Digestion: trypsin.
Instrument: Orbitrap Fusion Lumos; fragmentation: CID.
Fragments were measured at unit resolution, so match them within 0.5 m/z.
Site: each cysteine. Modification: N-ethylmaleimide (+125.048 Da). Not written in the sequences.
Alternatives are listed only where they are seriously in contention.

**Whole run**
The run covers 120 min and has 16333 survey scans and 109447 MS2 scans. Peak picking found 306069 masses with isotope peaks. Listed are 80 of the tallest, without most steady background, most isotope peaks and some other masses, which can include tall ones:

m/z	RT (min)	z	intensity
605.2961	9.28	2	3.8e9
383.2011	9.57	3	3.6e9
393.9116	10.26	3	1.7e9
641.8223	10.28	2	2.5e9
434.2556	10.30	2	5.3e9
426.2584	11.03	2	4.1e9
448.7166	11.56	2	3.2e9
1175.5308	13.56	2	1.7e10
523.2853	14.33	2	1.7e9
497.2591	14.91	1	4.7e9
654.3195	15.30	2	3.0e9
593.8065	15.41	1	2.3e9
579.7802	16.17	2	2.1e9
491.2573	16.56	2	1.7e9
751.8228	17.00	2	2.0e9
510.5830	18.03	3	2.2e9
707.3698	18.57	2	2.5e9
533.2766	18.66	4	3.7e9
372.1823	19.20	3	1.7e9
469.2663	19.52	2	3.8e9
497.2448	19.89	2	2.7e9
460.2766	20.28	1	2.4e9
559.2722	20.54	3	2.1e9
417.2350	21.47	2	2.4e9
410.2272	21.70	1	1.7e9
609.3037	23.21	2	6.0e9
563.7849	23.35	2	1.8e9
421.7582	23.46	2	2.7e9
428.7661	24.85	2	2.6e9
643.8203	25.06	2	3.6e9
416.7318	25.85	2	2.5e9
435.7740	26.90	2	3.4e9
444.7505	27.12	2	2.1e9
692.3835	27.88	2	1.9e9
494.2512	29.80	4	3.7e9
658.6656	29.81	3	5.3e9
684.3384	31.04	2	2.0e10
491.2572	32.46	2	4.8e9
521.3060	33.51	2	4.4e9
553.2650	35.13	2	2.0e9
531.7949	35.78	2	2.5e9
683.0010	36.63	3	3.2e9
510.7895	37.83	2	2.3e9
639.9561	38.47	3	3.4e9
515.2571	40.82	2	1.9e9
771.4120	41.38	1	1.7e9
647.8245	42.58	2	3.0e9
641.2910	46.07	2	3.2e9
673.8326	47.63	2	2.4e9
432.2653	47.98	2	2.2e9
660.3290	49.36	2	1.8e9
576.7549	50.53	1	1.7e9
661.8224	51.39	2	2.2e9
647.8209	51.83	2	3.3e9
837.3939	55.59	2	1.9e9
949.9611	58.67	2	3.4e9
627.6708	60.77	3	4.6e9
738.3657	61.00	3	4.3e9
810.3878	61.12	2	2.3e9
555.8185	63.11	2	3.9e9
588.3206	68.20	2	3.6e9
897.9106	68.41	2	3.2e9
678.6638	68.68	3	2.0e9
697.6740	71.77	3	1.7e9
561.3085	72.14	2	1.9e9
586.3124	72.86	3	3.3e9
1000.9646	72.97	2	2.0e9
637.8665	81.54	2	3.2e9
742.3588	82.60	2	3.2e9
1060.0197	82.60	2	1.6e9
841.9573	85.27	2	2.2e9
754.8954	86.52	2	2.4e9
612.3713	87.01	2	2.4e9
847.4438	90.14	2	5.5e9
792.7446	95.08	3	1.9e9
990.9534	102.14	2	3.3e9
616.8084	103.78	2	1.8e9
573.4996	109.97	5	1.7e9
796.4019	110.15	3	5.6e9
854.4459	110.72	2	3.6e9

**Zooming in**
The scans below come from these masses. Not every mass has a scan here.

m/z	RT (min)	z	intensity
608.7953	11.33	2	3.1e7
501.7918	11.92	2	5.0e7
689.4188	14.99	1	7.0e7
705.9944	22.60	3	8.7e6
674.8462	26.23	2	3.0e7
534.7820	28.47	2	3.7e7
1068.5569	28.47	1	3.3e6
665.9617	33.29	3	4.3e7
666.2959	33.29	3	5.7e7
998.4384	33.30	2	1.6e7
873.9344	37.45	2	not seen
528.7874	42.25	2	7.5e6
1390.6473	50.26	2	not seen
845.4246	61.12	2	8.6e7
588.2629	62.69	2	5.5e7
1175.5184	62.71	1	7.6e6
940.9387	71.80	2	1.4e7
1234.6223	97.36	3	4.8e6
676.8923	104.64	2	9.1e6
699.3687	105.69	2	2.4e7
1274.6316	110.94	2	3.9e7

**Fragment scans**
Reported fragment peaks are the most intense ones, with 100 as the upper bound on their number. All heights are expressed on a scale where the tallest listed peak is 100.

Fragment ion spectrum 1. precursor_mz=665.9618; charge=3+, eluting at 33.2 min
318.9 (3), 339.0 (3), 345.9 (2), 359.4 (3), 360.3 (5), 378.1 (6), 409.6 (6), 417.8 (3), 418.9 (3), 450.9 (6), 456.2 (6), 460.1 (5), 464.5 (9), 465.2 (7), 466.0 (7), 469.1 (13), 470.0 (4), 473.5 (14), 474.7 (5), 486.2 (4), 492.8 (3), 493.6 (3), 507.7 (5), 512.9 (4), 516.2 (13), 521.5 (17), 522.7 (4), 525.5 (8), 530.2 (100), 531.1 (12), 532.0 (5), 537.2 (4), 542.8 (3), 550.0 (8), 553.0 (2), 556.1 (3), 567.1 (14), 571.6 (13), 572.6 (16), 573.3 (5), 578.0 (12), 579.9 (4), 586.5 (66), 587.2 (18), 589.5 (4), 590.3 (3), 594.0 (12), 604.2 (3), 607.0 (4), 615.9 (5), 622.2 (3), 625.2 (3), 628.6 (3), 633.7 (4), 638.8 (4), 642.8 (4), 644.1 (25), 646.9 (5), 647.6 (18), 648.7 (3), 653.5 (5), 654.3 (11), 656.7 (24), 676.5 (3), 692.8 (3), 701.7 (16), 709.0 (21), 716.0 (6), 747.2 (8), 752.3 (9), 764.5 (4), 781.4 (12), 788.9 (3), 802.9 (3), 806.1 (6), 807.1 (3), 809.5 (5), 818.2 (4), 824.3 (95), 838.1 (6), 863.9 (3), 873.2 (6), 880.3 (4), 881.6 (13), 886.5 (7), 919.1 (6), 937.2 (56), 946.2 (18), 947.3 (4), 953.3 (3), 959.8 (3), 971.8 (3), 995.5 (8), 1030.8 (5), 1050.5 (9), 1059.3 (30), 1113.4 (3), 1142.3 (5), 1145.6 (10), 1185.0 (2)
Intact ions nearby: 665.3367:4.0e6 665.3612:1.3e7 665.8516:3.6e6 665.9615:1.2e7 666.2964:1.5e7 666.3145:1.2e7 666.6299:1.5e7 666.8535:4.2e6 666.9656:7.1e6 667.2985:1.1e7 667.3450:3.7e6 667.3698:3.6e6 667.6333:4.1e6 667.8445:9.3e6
Best match: SNNHMYAQIIDDTDGSSK
P(correct): 0.99
Peak labels: 378.1 y4, 594.0 y6, 709.0 y7, 824.3 y8, 937.2 y9, 469.1 y9²⁺, 1050.5 y10, 747.2 b6, 818.2 b7, 946.2 b8, 473.5 b8²⁺, 1059.3 b9, 530.2 b9²⁺, 586.5 b10²⁺, 644.1 b11²⁺, 701.7 b12²⁺, 752.3 b13²⁺, 881.6 b16²⁺, 567.1 b5-NH3, 947.3 b8+i

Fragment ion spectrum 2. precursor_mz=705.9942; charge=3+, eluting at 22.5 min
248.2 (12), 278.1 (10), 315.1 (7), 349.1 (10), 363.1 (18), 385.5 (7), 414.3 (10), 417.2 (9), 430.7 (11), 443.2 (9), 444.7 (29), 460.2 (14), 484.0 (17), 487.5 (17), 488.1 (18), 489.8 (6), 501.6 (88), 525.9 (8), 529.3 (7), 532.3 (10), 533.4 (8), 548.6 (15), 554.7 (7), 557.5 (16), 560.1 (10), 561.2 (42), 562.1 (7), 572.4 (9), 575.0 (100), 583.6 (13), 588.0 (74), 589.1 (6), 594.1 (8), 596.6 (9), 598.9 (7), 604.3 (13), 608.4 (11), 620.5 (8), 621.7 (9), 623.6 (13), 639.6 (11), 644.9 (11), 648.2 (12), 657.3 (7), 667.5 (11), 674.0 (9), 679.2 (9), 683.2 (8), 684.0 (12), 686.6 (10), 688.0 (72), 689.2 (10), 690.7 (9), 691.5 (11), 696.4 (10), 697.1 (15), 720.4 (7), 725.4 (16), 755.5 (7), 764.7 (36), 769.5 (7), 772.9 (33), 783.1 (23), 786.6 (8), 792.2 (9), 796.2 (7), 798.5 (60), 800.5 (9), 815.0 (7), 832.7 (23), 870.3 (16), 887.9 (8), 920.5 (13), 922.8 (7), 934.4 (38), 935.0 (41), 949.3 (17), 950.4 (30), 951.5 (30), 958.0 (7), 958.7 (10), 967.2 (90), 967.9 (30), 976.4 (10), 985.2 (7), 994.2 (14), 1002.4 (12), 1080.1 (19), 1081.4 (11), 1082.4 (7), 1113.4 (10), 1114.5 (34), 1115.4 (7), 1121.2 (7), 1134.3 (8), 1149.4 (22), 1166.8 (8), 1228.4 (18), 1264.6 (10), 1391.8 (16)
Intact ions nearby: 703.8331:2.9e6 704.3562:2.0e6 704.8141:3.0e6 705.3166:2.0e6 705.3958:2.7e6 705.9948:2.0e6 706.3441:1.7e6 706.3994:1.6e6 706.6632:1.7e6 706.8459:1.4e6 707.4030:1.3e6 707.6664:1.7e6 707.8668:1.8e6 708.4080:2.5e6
Best match: RYMHHYNFPSYSVGETK
P(correct): 0.99
Peak labels: 248.2 y2, 967.2 y9, 484.0 y9²⁺, 1114.5 y10, 1228.4 y11, 696.4 y12²⁺, 764.7 y13²⁺, 588.0 b4, 725.4 b5, 363.1 b5²⁺, 444.7 b6²⁺, 1002.4 b7, 501.6 b7²⁺, 1149.4 b8, 575.0 b8²⁺, 667.5 b10²⁺, 792.2 b12²⁺, 935.0 b15²⁺, 976.4 b16-H2O²⁺, 623.6 b9²⁺ or b15³⁺, 783.1 y7 or b12-H2O²⁺, 589.1 b4+i, 1115.4 y10+i

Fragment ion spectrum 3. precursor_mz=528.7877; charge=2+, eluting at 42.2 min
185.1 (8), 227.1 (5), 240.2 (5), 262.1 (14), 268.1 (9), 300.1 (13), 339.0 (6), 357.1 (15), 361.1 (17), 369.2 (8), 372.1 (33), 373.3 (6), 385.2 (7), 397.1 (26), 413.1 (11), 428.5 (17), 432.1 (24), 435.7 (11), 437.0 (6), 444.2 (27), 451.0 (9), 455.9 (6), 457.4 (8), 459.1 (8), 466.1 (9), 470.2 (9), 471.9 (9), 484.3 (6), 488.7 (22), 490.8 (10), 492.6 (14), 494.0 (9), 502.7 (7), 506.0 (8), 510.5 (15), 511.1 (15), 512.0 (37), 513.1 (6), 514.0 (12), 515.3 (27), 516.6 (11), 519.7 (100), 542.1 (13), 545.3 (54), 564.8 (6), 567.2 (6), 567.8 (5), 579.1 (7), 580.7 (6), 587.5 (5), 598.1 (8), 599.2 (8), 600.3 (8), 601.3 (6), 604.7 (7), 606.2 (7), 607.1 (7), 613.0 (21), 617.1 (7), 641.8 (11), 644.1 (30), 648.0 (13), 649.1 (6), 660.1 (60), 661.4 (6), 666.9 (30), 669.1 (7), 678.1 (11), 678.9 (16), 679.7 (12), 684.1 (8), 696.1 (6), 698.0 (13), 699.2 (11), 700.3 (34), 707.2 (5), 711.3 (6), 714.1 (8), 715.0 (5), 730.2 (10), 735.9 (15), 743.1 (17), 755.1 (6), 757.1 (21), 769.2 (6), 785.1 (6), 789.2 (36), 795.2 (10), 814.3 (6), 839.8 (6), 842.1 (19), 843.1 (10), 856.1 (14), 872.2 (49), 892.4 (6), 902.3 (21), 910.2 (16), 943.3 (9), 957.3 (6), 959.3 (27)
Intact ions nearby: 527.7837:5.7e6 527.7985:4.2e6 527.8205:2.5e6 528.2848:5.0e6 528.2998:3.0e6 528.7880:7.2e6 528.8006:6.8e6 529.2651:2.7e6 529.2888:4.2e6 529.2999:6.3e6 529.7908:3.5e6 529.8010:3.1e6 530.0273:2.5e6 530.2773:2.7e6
Best match: unidentified

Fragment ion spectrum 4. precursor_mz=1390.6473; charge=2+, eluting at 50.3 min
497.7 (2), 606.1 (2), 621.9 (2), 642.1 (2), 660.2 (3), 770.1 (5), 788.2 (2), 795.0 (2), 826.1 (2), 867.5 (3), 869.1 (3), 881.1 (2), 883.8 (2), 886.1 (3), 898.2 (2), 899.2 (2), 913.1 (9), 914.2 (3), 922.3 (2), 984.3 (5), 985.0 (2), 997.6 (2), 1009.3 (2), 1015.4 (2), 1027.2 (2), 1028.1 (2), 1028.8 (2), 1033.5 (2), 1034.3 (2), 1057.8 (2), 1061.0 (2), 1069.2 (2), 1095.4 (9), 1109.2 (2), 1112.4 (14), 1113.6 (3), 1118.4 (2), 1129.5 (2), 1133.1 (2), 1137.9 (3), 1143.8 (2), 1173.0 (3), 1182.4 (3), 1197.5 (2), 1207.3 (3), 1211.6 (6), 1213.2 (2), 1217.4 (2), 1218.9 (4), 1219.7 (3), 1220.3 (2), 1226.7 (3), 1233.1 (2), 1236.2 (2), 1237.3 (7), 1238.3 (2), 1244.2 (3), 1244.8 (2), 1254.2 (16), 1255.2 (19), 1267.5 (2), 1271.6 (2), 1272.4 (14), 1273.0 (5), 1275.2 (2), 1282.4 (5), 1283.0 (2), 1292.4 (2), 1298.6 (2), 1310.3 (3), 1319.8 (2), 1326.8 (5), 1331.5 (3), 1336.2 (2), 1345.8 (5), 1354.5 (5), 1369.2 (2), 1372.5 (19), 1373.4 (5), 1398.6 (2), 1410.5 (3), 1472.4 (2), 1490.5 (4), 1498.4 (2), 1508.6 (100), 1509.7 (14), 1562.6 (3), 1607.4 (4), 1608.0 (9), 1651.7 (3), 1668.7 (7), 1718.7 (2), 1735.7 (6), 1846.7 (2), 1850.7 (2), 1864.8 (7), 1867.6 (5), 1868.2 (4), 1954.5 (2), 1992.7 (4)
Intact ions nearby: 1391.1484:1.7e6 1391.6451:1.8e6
Best match: EQEEGNTQEQVPEAVQAGPVSEEAPK
P(correct): 0.99
Peak labels: 660.2 y6, 913.1 y9, 984.3 y10, 1112.4 y11, 1211.6 y12, 1282.4 y13, 1508.6 y15, 1735.7 y17, 1864.8 y18, 1992.7 y19, 1197.5 y23²⁺, 788.2 b7, 1272.4 b11, 1668.7 b15, 1867.6 b17, 1490.5 y15-H2O, 770.1 b7-H2O, 899.2 b8-NH3, 1027.2 b9-H2O, 1254.2 b11-H2O, 1255.2 b11-NH3, 1651.7 b15-NH3, 1850.7 b17-NH3, 1095.4 y11-NH3 or y21-H2O²⁺, 914.2 y9+i, 1113.6 y11+i, 1509.7 y15+i

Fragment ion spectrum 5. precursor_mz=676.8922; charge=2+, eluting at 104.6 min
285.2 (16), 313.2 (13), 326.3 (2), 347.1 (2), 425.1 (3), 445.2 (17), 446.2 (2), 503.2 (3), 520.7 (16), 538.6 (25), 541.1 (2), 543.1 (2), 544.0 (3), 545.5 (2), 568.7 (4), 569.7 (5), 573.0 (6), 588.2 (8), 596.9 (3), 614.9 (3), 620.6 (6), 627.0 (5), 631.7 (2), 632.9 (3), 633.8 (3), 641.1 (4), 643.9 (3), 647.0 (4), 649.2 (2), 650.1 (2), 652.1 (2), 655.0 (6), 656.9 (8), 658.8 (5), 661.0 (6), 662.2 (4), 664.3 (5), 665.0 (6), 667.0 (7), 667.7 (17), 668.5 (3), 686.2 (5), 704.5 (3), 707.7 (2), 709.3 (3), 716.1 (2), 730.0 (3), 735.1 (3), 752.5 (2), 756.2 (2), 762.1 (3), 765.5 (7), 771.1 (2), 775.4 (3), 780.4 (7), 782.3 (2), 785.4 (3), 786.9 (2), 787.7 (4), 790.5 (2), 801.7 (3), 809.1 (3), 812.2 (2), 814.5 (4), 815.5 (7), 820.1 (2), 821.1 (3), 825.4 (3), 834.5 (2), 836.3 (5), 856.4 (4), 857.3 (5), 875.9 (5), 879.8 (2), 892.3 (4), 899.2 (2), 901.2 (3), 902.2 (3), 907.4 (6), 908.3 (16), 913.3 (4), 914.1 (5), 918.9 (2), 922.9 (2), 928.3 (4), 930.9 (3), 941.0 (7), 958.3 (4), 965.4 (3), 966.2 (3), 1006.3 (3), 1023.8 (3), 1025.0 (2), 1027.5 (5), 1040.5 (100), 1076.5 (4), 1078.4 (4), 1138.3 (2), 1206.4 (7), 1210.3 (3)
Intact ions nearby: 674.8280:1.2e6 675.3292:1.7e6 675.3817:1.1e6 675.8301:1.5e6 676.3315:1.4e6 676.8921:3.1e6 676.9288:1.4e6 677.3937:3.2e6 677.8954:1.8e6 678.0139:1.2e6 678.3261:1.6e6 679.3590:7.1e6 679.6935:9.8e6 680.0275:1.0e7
Best match: AAGIPELLAAVAEK
P(correct): 0.99
Peak labels: 347.1 y3, 588.2 y6, 1040.5 y10, 520.7 y10²⁺, 313.2 b4, 836.3 b9, 907.4 b10, 285.2 a4, 667.7 parent-H2O²⁺

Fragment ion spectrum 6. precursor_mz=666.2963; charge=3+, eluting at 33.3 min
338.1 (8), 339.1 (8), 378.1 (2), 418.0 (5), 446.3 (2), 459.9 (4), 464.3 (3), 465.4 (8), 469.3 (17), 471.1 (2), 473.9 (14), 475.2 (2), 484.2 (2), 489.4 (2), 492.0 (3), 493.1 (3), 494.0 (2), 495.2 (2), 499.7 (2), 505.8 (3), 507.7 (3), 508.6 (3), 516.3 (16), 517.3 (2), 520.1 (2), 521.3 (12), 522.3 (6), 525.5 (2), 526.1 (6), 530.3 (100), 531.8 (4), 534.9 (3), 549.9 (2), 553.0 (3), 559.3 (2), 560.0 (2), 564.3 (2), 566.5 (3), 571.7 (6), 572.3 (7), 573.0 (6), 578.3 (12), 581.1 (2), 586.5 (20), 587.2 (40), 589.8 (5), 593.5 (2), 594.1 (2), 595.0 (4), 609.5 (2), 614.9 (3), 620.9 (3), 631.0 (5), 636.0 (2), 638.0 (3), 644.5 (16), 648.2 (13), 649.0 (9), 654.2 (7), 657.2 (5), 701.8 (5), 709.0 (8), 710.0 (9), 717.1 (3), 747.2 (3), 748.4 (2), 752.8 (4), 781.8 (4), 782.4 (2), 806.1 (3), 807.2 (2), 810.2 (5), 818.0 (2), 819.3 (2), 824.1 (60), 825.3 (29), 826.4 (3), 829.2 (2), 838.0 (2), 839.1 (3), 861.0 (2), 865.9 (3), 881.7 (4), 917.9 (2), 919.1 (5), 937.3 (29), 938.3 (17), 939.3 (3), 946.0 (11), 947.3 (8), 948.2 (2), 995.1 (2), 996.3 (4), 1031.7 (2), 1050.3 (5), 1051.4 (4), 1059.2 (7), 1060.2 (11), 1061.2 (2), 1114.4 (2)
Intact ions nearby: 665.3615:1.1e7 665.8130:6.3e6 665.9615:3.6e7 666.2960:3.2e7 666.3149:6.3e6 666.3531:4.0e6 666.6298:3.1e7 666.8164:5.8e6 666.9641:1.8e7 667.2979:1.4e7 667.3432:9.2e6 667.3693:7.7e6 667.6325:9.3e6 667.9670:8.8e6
Best match: SNNHMYAQIIDDTDGSSK with an M+1 precursor
P(correct): 0.99
Peak labels: 493.1 y5, 594.1 y6, 709.0 y7, 824.1 y8, 937.3 y9, 469.3 y9²⁺, 1050.3 y10, 747.2 b6, 473.9 b8²⁺, 1059.2 b9, 530.3 b9²⁺, 587.2 b10²⁺, 644.5 b11²⁺, 521.3 b9-H2O²⁺, 748.4 b6+i, 825.3 y8+i, 938.3 y9+i

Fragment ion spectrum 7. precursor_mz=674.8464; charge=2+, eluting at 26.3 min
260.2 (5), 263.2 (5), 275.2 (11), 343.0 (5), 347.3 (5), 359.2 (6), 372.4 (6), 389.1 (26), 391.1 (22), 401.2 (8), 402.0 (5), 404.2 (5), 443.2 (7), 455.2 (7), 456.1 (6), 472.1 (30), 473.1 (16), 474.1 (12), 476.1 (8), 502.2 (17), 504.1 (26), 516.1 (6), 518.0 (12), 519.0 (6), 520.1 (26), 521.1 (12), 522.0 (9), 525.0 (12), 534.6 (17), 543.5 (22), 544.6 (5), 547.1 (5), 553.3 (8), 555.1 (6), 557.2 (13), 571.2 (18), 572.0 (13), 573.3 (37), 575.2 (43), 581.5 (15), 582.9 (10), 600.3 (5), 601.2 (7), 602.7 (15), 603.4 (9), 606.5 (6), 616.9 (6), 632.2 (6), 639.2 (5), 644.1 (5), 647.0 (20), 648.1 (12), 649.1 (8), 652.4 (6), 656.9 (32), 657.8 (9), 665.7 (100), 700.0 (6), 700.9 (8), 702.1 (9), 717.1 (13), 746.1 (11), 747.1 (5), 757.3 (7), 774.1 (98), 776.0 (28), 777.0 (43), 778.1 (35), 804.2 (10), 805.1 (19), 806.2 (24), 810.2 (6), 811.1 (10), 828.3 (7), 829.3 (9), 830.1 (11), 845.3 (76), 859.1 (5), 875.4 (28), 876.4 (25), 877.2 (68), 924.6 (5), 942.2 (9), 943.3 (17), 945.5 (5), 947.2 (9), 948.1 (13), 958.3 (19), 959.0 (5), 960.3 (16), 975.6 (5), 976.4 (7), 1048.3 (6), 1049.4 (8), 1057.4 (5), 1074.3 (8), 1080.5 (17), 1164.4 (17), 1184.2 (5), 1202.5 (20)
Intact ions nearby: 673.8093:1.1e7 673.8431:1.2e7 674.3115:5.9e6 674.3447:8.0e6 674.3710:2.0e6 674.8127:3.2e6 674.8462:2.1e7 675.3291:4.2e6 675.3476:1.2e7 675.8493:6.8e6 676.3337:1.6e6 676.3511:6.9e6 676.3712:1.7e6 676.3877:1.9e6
Best match: FDQLAGNTLNQK
P(correct): 0.99
Peak labels: 275.2 y2, 389.1 y3, 502.2 y4, 603.4 y5, 717.1 y6, 359.2 y6²⁺, 774.1 y7, 845.3 y8, 958.3 y9, 601.2 y11²⁺, 263.2 b2, 391.1 b3, 504.1 b4, 575.2 b5, 632.2 b6, 746.1 b7, 960.3 b9, 1074.3 b10, 1202.5 b11, 757.3 y7-NH3, 828.3 y8-NH3, 557.2 b5-H2O, 829.3 b8-H2O, 943.3 b9-NH3, 1057.4 b10-NH3, 476.1 a4, 547.1 a5, 665.7 parent-H2O²⁺, 747.1 b7+i

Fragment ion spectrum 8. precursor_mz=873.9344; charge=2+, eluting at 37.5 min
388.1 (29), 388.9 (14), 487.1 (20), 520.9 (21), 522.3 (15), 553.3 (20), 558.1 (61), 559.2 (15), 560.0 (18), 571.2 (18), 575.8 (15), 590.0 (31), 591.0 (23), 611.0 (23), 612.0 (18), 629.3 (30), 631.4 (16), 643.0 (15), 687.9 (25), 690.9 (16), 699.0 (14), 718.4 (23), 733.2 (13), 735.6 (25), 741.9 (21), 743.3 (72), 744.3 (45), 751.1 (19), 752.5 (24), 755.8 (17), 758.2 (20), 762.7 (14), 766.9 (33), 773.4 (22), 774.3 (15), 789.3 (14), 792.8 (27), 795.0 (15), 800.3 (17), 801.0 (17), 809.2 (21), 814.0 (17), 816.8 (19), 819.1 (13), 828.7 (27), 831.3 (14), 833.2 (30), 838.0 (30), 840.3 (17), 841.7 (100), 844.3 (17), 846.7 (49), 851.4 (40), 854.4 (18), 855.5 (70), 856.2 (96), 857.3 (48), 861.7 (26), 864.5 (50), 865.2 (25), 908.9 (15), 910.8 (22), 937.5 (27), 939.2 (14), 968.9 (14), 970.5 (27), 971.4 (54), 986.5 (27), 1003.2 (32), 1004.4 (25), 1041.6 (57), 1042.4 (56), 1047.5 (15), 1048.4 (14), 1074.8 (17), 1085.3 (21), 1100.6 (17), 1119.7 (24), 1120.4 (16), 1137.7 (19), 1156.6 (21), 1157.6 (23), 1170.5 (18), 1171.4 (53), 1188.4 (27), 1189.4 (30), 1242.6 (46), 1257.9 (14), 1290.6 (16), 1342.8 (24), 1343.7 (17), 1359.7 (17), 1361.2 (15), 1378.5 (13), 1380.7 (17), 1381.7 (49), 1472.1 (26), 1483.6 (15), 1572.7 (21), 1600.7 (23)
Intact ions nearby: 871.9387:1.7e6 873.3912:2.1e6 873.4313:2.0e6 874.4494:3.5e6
Best match: M(ox)GAQTAEANINAGIAAAR with an M+1 precursor
P(correct): 0.75
Also possible: M(ox)GAQTAEAN(deam)INAGIAAAR [0.15]; M(ox)GAQTAEANIN(deam)AGIAAAR [0.10]
The extra dalton could be deamidation or an isotope peak.
Peak labels (best match): 388.1 y4, 629.3 y7, 743.3 y8, 856.2 y9, 970.5 y10, 1041.6 y11, 1170.5 y12, 1003.2 b10, 1188.4 b12, 487.1 b5-H2O, 758.2 b8-H2O, 1171.4 b12-NH3, 1483.6 b16-NH3, 558.1 y6 or b6-H2O, 864.5 parent-H2O²⁺, 744.3 y8+i, 857.3 y9+i

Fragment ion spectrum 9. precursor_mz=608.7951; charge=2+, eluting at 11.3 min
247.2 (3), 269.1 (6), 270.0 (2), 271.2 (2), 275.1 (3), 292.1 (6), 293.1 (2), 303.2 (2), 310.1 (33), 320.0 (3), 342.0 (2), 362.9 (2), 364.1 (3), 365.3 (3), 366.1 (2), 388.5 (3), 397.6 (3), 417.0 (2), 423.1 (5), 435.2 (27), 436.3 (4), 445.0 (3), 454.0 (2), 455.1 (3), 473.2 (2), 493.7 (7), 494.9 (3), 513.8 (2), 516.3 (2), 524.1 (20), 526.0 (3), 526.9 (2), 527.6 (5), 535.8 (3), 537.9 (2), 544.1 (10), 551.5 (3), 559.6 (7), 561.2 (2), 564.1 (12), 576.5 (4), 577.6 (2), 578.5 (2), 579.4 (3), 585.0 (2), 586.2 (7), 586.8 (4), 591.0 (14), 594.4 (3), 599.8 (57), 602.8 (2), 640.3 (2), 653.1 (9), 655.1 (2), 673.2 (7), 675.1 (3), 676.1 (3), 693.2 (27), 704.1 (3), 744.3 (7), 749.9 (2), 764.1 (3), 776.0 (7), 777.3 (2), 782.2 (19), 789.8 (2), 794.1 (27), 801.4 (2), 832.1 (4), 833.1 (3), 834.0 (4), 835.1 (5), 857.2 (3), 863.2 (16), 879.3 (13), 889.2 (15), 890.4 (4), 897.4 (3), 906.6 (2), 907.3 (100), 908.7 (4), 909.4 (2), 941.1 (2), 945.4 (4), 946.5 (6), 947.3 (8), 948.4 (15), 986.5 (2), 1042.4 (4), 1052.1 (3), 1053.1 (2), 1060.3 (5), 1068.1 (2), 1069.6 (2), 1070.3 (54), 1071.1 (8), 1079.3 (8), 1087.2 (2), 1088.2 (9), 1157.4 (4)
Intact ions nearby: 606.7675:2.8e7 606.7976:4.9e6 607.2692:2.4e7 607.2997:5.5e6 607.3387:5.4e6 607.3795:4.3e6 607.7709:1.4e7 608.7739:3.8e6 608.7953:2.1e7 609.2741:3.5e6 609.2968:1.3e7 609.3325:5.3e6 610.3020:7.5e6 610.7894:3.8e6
Best match: RYDEETIYK
P(correct): 0.99
Peak labels: 310.1 y2, 423.1 y3, 524.1 y4, 653.1 y5, 782.2 y6, 897.4 y7, 1060.3 y8, 320.0 b2, 435.2 b3, 564.1 b4, 693.2 b5, 794.1 b6, 907.3 b7, 1070.3 b8, 675.1 b5-H2O, 889.2 b7-H2O, 879.3 y7-H2O or a7, 599.8 parent-H2O²⁺, 436.3 b3+i

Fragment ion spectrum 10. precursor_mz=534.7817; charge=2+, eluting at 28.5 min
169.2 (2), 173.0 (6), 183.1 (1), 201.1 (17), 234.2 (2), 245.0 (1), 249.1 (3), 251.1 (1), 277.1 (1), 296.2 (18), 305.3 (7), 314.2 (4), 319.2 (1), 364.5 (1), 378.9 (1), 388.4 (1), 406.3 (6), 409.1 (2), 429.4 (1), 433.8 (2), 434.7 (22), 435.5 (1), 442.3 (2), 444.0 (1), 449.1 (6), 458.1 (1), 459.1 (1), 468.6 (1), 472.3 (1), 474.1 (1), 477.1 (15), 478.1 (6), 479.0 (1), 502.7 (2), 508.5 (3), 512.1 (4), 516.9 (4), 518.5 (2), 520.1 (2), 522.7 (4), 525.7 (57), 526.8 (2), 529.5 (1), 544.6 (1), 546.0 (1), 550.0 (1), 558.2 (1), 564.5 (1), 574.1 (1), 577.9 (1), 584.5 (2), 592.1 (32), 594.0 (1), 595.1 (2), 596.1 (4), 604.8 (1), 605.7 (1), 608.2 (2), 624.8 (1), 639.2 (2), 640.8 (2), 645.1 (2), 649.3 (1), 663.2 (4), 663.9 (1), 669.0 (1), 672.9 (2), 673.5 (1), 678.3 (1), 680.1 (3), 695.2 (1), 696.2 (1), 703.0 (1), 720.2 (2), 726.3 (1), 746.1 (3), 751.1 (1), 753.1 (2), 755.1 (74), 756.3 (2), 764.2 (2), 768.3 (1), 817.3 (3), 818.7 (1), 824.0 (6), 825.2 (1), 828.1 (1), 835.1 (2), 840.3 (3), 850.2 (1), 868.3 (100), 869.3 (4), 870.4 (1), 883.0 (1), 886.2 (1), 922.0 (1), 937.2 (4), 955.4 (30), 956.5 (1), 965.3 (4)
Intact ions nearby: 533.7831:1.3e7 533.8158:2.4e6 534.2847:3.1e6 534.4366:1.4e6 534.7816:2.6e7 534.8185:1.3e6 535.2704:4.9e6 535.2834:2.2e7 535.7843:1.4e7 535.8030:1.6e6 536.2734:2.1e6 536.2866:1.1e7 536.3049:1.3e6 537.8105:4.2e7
Best match: ISLYDATASK
P(correct): 0.99
Peak labels: 406.3 y4, 592.1 y6, 755.1 y7, 868.3 y8, 434.7 y8²⁺, 955.4 y9, 201.1 b2, 314.2 b3, 663.2 b6, 937.2 y9-H2O, 296.2 b3-H2O, 645.1 b6-H2O, 817.3 b8-H2O, 173.0 a2, 449.1 a4, 477.1 b4 or y5, 525.7 parent-H2O²⁺, 756.3 y7+i, 869.3 y8+i, 956.5 y9+i

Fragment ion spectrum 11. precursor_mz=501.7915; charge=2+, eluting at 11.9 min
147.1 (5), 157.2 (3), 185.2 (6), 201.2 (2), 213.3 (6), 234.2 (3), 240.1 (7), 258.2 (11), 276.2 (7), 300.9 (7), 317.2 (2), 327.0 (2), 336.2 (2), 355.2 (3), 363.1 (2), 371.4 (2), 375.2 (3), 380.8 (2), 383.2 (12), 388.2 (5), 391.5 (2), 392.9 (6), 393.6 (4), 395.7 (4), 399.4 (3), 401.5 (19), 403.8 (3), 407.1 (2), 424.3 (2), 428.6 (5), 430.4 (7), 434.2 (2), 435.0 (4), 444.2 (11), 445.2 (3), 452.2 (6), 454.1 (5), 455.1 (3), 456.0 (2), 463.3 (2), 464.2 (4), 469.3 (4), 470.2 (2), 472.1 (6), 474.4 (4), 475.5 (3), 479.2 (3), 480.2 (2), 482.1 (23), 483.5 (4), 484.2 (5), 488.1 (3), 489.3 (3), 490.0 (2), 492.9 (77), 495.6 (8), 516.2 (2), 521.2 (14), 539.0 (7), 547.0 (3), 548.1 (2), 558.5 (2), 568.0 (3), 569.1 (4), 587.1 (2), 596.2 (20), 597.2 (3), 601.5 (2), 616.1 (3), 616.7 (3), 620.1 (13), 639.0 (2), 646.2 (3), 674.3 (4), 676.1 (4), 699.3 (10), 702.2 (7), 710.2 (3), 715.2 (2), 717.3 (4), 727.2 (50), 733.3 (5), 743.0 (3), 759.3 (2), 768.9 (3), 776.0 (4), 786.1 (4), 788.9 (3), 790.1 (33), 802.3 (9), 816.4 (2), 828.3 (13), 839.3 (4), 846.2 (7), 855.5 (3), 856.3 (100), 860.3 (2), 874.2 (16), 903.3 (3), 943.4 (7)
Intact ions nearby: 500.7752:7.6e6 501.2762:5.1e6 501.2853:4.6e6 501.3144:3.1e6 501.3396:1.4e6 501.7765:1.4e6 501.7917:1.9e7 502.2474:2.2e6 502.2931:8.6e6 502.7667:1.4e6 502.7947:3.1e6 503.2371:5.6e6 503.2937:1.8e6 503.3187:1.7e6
Best match: RLIVGGMEK
P(correct): 0.99
Peak labels: 147.1 y1, 407.1 y3, 620.1 y6, 733.3 y7, 846.2 y8, 383.2 b3, 482.1 b4, 596.2 b6, 727.2 b7, 856.3 b8, 715.2 y7-H2O, 710.2 b7-NH3, 839.3 b8-NH3, 699.3 a7, 521.2 y5 or b5-H2O, 828.3 y8-H2O or a8, 492.9 parent-H2O²⁺, 597.2 b6+i

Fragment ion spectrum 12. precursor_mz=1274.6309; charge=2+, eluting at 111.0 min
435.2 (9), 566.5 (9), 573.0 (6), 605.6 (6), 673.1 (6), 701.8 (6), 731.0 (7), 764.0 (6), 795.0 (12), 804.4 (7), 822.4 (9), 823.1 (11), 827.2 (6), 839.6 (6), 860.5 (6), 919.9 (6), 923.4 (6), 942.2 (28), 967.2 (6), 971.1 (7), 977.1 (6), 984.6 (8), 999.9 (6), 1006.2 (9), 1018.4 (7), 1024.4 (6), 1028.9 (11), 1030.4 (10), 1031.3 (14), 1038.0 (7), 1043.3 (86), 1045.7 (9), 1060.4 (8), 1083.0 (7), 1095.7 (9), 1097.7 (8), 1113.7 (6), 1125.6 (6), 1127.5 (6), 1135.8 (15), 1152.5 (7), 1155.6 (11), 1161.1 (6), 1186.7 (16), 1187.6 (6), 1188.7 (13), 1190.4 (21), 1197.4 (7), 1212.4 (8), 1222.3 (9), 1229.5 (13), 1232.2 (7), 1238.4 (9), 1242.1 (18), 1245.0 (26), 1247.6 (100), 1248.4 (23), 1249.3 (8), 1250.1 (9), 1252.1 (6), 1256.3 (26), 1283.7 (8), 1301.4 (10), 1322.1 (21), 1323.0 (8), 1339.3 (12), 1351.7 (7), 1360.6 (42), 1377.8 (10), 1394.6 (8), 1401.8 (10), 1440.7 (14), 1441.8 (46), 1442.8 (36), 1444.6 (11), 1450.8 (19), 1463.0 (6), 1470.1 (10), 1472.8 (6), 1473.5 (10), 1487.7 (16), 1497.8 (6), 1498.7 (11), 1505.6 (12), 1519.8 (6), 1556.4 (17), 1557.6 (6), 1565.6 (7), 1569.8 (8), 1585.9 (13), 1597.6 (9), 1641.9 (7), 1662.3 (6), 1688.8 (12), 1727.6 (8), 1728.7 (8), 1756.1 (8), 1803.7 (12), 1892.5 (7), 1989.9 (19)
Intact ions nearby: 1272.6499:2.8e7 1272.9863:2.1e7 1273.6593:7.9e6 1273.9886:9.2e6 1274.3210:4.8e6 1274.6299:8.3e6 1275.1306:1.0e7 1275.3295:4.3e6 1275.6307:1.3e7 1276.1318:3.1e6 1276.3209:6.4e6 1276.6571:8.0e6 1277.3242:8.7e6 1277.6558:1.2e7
Best match: STGTVIWDSQLLGFTFNDMFIR
P(correct): 0.99
Peak labels: 435.2 y3, 566.5 y4, 942.2 y7, 1043.3 y8, 1190.4 y9, 1247.6 y10, 1360.6 y11, 1473.5 y12, 1688.8 y14, 1803.7 y15, 1989.9 y16, 860.5 b8, 1188.7 b11, 1301.4 b12, 1505.6 b14, 1229.5 y10-H2O, 1222.3 y21-H2O²⁺, 1283.7 b12-H2O, 1487.7 b14-H2O, 1248.4 y10+i

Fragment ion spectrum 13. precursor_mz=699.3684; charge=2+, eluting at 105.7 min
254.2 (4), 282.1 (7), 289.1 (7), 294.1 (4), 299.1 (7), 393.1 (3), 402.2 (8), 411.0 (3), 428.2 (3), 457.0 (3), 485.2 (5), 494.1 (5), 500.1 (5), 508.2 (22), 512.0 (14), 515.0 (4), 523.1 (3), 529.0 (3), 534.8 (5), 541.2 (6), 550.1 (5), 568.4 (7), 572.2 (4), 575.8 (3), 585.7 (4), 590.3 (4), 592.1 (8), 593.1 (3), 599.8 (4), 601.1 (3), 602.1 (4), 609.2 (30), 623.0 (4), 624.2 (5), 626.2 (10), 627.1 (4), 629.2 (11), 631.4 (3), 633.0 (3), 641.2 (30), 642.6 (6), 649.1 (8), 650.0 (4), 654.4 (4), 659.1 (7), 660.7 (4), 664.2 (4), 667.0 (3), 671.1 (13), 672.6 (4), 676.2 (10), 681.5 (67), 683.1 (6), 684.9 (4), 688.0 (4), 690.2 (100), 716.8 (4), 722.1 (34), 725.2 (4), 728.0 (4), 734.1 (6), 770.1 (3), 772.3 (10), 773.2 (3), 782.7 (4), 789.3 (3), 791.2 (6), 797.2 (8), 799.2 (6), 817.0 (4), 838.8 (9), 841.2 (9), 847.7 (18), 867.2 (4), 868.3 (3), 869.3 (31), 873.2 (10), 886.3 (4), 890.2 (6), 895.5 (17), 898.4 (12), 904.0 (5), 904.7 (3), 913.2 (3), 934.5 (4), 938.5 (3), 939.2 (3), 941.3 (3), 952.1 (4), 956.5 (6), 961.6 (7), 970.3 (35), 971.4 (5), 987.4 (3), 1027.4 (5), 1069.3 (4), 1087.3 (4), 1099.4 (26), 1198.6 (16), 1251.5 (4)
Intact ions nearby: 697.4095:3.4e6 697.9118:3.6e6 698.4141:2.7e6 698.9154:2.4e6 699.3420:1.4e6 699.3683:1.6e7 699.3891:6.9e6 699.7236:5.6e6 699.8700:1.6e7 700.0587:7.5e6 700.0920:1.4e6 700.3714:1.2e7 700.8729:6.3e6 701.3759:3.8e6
Best match: QAVETFLTDVFK
P(correct): 0.99
Peak labels: 294.1 y2, 393.1 y3, 508.2 y4, 609.2 y5, 722.1 y6, 869.3 y7, 970.3 y8, 1099.4 y9, 1198.6 y10, 299.1 b3, 428.2 b4, 529.0 b5, 676.2 b6, 789.3 b7, 592.1 y5-NH3, 626.2 y11-H2O²⁺, 282.1 b3-NH3, 411.0 b4-NH3, 512.0 b5-NH3, 659.1 b6-NH3, 772.3 b7-NH3, 873.2 b8-NH3, 987.4 b9-H2O, 1087.3 b10-NH3, 690.2 parent-H2O²⁺, 593.1 y5-NH3+i, 773.2 b7-NH3+i, 971.4 y8+i

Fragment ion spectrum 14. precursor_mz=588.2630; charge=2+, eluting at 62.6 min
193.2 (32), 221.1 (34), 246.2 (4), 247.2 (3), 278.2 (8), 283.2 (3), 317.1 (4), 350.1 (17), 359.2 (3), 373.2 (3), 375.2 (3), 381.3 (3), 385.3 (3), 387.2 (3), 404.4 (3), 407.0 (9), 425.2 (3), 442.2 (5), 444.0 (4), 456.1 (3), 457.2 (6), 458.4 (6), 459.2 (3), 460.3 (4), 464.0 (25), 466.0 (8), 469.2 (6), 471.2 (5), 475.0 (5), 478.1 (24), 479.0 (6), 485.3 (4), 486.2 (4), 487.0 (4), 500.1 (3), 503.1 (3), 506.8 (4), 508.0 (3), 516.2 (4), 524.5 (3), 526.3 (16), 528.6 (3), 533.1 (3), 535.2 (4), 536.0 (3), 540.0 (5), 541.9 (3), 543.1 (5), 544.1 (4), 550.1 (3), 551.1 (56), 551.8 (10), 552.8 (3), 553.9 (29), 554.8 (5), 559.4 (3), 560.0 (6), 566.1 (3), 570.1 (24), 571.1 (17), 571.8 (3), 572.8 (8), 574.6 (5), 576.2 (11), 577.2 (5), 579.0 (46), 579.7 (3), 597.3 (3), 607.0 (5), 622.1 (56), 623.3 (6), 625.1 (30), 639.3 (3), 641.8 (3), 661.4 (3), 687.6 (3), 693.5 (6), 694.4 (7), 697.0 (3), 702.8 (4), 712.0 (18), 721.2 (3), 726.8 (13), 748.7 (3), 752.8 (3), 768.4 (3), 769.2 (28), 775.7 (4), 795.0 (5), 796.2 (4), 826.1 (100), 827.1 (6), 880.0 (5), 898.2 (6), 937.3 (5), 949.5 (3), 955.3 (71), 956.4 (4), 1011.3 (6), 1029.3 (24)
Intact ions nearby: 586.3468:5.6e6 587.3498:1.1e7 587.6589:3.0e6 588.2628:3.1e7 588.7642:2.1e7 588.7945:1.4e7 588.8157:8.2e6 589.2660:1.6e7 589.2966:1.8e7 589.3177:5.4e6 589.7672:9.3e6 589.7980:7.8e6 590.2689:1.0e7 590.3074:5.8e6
Best match: GYEGFASWMK
P(correct): 0.99
Peak labels: 464.0 y3, 551.1 y4, 622.1 y5, 769.2 y6, 826.1 y7, 955.3 y8, 478.1 y8²⁺, 221.1 b2, 350.1 b3, 407.0 b4, 553.9 b5, 625.1 b6, 712.0 b7, 898.2 b8, 1029.3 b9, 937.3 y8-H2O, 607.0 b6-H2O, 1011.3 b9-H2O, 193.2 a2, 579.0 parent-H2O²⁺, 554.8 b5+i, 827.1 y7+i, 956.4 y8+i

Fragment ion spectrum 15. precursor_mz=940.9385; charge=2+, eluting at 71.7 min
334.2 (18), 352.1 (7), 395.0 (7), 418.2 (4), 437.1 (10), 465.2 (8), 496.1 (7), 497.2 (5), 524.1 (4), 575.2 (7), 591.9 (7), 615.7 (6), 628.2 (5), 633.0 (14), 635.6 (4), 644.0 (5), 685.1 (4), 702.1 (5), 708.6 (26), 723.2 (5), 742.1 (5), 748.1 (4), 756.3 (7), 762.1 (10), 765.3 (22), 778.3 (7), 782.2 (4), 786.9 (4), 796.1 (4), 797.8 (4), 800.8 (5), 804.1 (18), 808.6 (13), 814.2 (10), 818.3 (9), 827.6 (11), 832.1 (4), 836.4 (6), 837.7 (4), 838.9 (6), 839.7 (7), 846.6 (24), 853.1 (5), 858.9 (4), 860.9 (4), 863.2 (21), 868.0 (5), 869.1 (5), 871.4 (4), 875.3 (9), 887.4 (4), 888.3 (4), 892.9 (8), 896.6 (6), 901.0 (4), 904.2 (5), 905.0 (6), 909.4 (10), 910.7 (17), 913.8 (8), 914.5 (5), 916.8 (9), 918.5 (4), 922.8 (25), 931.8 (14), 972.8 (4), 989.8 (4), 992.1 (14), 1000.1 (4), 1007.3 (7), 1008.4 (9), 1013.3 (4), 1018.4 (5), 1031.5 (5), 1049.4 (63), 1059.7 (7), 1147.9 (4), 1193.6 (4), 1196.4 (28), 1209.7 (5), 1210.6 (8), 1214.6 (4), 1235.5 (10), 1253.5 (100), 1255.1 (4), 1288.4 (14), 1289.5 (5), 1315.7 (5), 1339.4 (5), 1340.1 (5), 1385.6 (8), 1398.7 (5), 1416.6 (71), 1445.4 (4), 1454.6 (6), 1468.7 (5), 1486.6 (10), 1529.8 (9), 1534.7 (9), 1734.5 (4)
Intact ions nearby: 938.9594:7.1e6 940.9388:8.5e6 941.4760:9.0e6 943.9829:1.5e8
Best match: STYIYGFGETEHTTFK
P(correct): 0.99
Peak labels: 395.0 y3, 496.1 y4, 633.0 y5, 762.1 y6, 863.2 y7, 992.1 y8, 1049.4 y9, 1196.4 y10, 1253.5 y11, 1416.6 y12, 708.6 y12²⁺, 1529.8 y13, 765.3 y13²⁺, 846.6 y14²⁺, 352.1 b3, 465.2 b4, 628.2 b5, 685.1 b6, 832.1 b7, 1018.4 b9, 1385.6 b12, 1486.6 b13, 1734.5 b15, 1235.5 y11-H2O, 334.2 b3-H2O, 814.2 b7-H2O, 437.1 a4, 804.1 a7, 931.8 parent-H2O²⁺

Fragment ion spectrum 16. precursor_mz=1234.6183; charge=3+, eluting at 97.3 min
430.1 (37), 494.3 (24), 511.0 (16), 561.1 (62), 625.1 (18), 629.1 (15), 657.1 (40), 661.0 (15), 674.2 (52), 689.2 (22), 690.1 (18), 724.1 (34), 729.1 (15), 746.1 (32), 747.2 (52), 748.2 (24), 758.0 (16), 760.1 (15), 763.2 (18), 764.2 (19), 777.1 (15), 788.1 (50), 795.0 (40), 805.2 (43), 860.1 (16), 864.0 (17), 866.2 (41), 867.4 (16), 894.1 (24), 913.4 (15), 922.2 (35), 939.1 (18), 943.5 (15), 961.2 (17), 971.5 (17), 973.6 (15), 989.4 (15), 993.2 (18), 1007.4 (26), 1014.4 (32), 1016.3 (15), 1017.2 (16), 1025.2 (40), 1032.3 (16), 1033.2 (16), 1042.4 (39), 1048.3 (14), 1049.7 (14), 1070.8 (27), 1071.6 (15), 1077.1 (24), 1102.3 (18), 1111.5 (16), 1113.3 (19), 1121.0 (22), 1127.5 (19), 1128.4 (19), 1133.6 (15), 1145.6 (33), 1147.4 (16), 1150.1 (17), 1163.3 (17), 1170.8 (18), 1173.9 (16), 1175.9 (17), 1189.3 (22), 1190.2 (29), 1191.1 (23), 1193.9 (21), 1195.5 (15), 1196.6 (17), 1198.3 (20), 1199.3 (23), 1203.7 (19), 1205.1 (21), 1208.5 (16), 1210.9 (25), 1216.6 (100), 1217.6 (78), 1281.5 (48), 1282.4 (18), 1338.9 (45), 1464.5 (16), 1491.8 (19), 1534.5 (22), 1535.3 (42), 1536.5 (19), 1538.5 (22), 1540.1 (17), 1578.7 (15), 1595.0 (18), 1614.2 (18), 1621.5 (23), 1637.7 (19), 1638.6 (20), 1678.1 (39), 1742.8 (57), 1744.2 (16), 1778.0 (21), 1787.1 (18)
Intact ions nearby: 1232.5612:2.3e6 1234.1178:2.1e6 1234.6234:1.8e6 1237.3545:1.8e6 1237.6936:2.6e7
Best match: RLNEILAANTGQPIEVIQ(deam)VDTERDNFMSAQEAK
P(correct): 0.30
Also possible: RLN(deam)EILAANTGQPIEVIQVDTERDNFMSAQEAK [0.15]; RLNEILAANTGQPIEVIQVDTERDN(deam)FMSAQEAK [0.15]; RLNEILAAN(deam)TGQPIEVIQVDTERDNFMSAQEAK [0.10]; something else [0.30]
Too few site-determining ions to place the modification firmly.
Peak labels (best match): 1025.2 y9, 1491.8 b14, 1203.7 b22²⁺, 1338.9 b24²⁺, 1535.3 b27²⁺, 1578.7 b28²⁺, 1614.2 b29²⁺, 1678.1 b30²⁺, 1742.8 b31²⁺, 764.2 y7 or y13²⁺, 1281.5 b12 or b23²⁺

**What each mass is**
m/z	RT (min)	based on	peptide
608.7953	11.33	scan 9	RYDEETIYK
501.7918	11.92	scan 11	RLIVGGMEK
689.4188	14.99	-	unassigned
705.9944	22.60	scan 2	RYMHHYNFPSYSVGETK
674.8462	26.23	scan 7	FDQLAGNTLNQK
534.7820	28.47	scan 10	ISLYDATASK
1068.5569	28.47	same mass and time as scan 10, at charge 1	ISLYDATASK
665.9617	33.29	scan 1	SNNHMYAQIIDDTDGSSK
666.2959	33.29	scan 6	SNNHMYAQIIDDTDGSSK with an M+1 precursor
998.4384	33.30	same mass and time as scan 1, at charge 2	SNNHMYAQIIDDTDGSSK
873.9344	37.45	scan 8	M(ox)GAQTAEANINAGIAAAR with an M+1 precursor (uncertain)
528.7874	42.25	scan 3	unassigned
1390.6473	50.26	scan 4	EQEEGNTQEQVPEAVQAGPVSEEAPK
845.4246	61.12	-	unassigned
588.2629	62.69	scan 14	GYEGFASWMK
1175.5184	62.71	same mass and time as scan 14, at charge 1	GYEGFASWMK
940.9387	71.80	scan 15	STYIYGFGETEHTTFK
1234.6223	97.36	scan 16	RLNEILAANTGQPIEVIQ(deam)VDTERDNFMSAQEAK (only a guess)
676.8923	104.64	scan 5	AAGIPELLAAVAEK
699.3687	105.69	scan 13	QAVETFLTDVFK
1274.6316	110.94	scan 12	STGTVIWDSQLLGFTFNDMFIR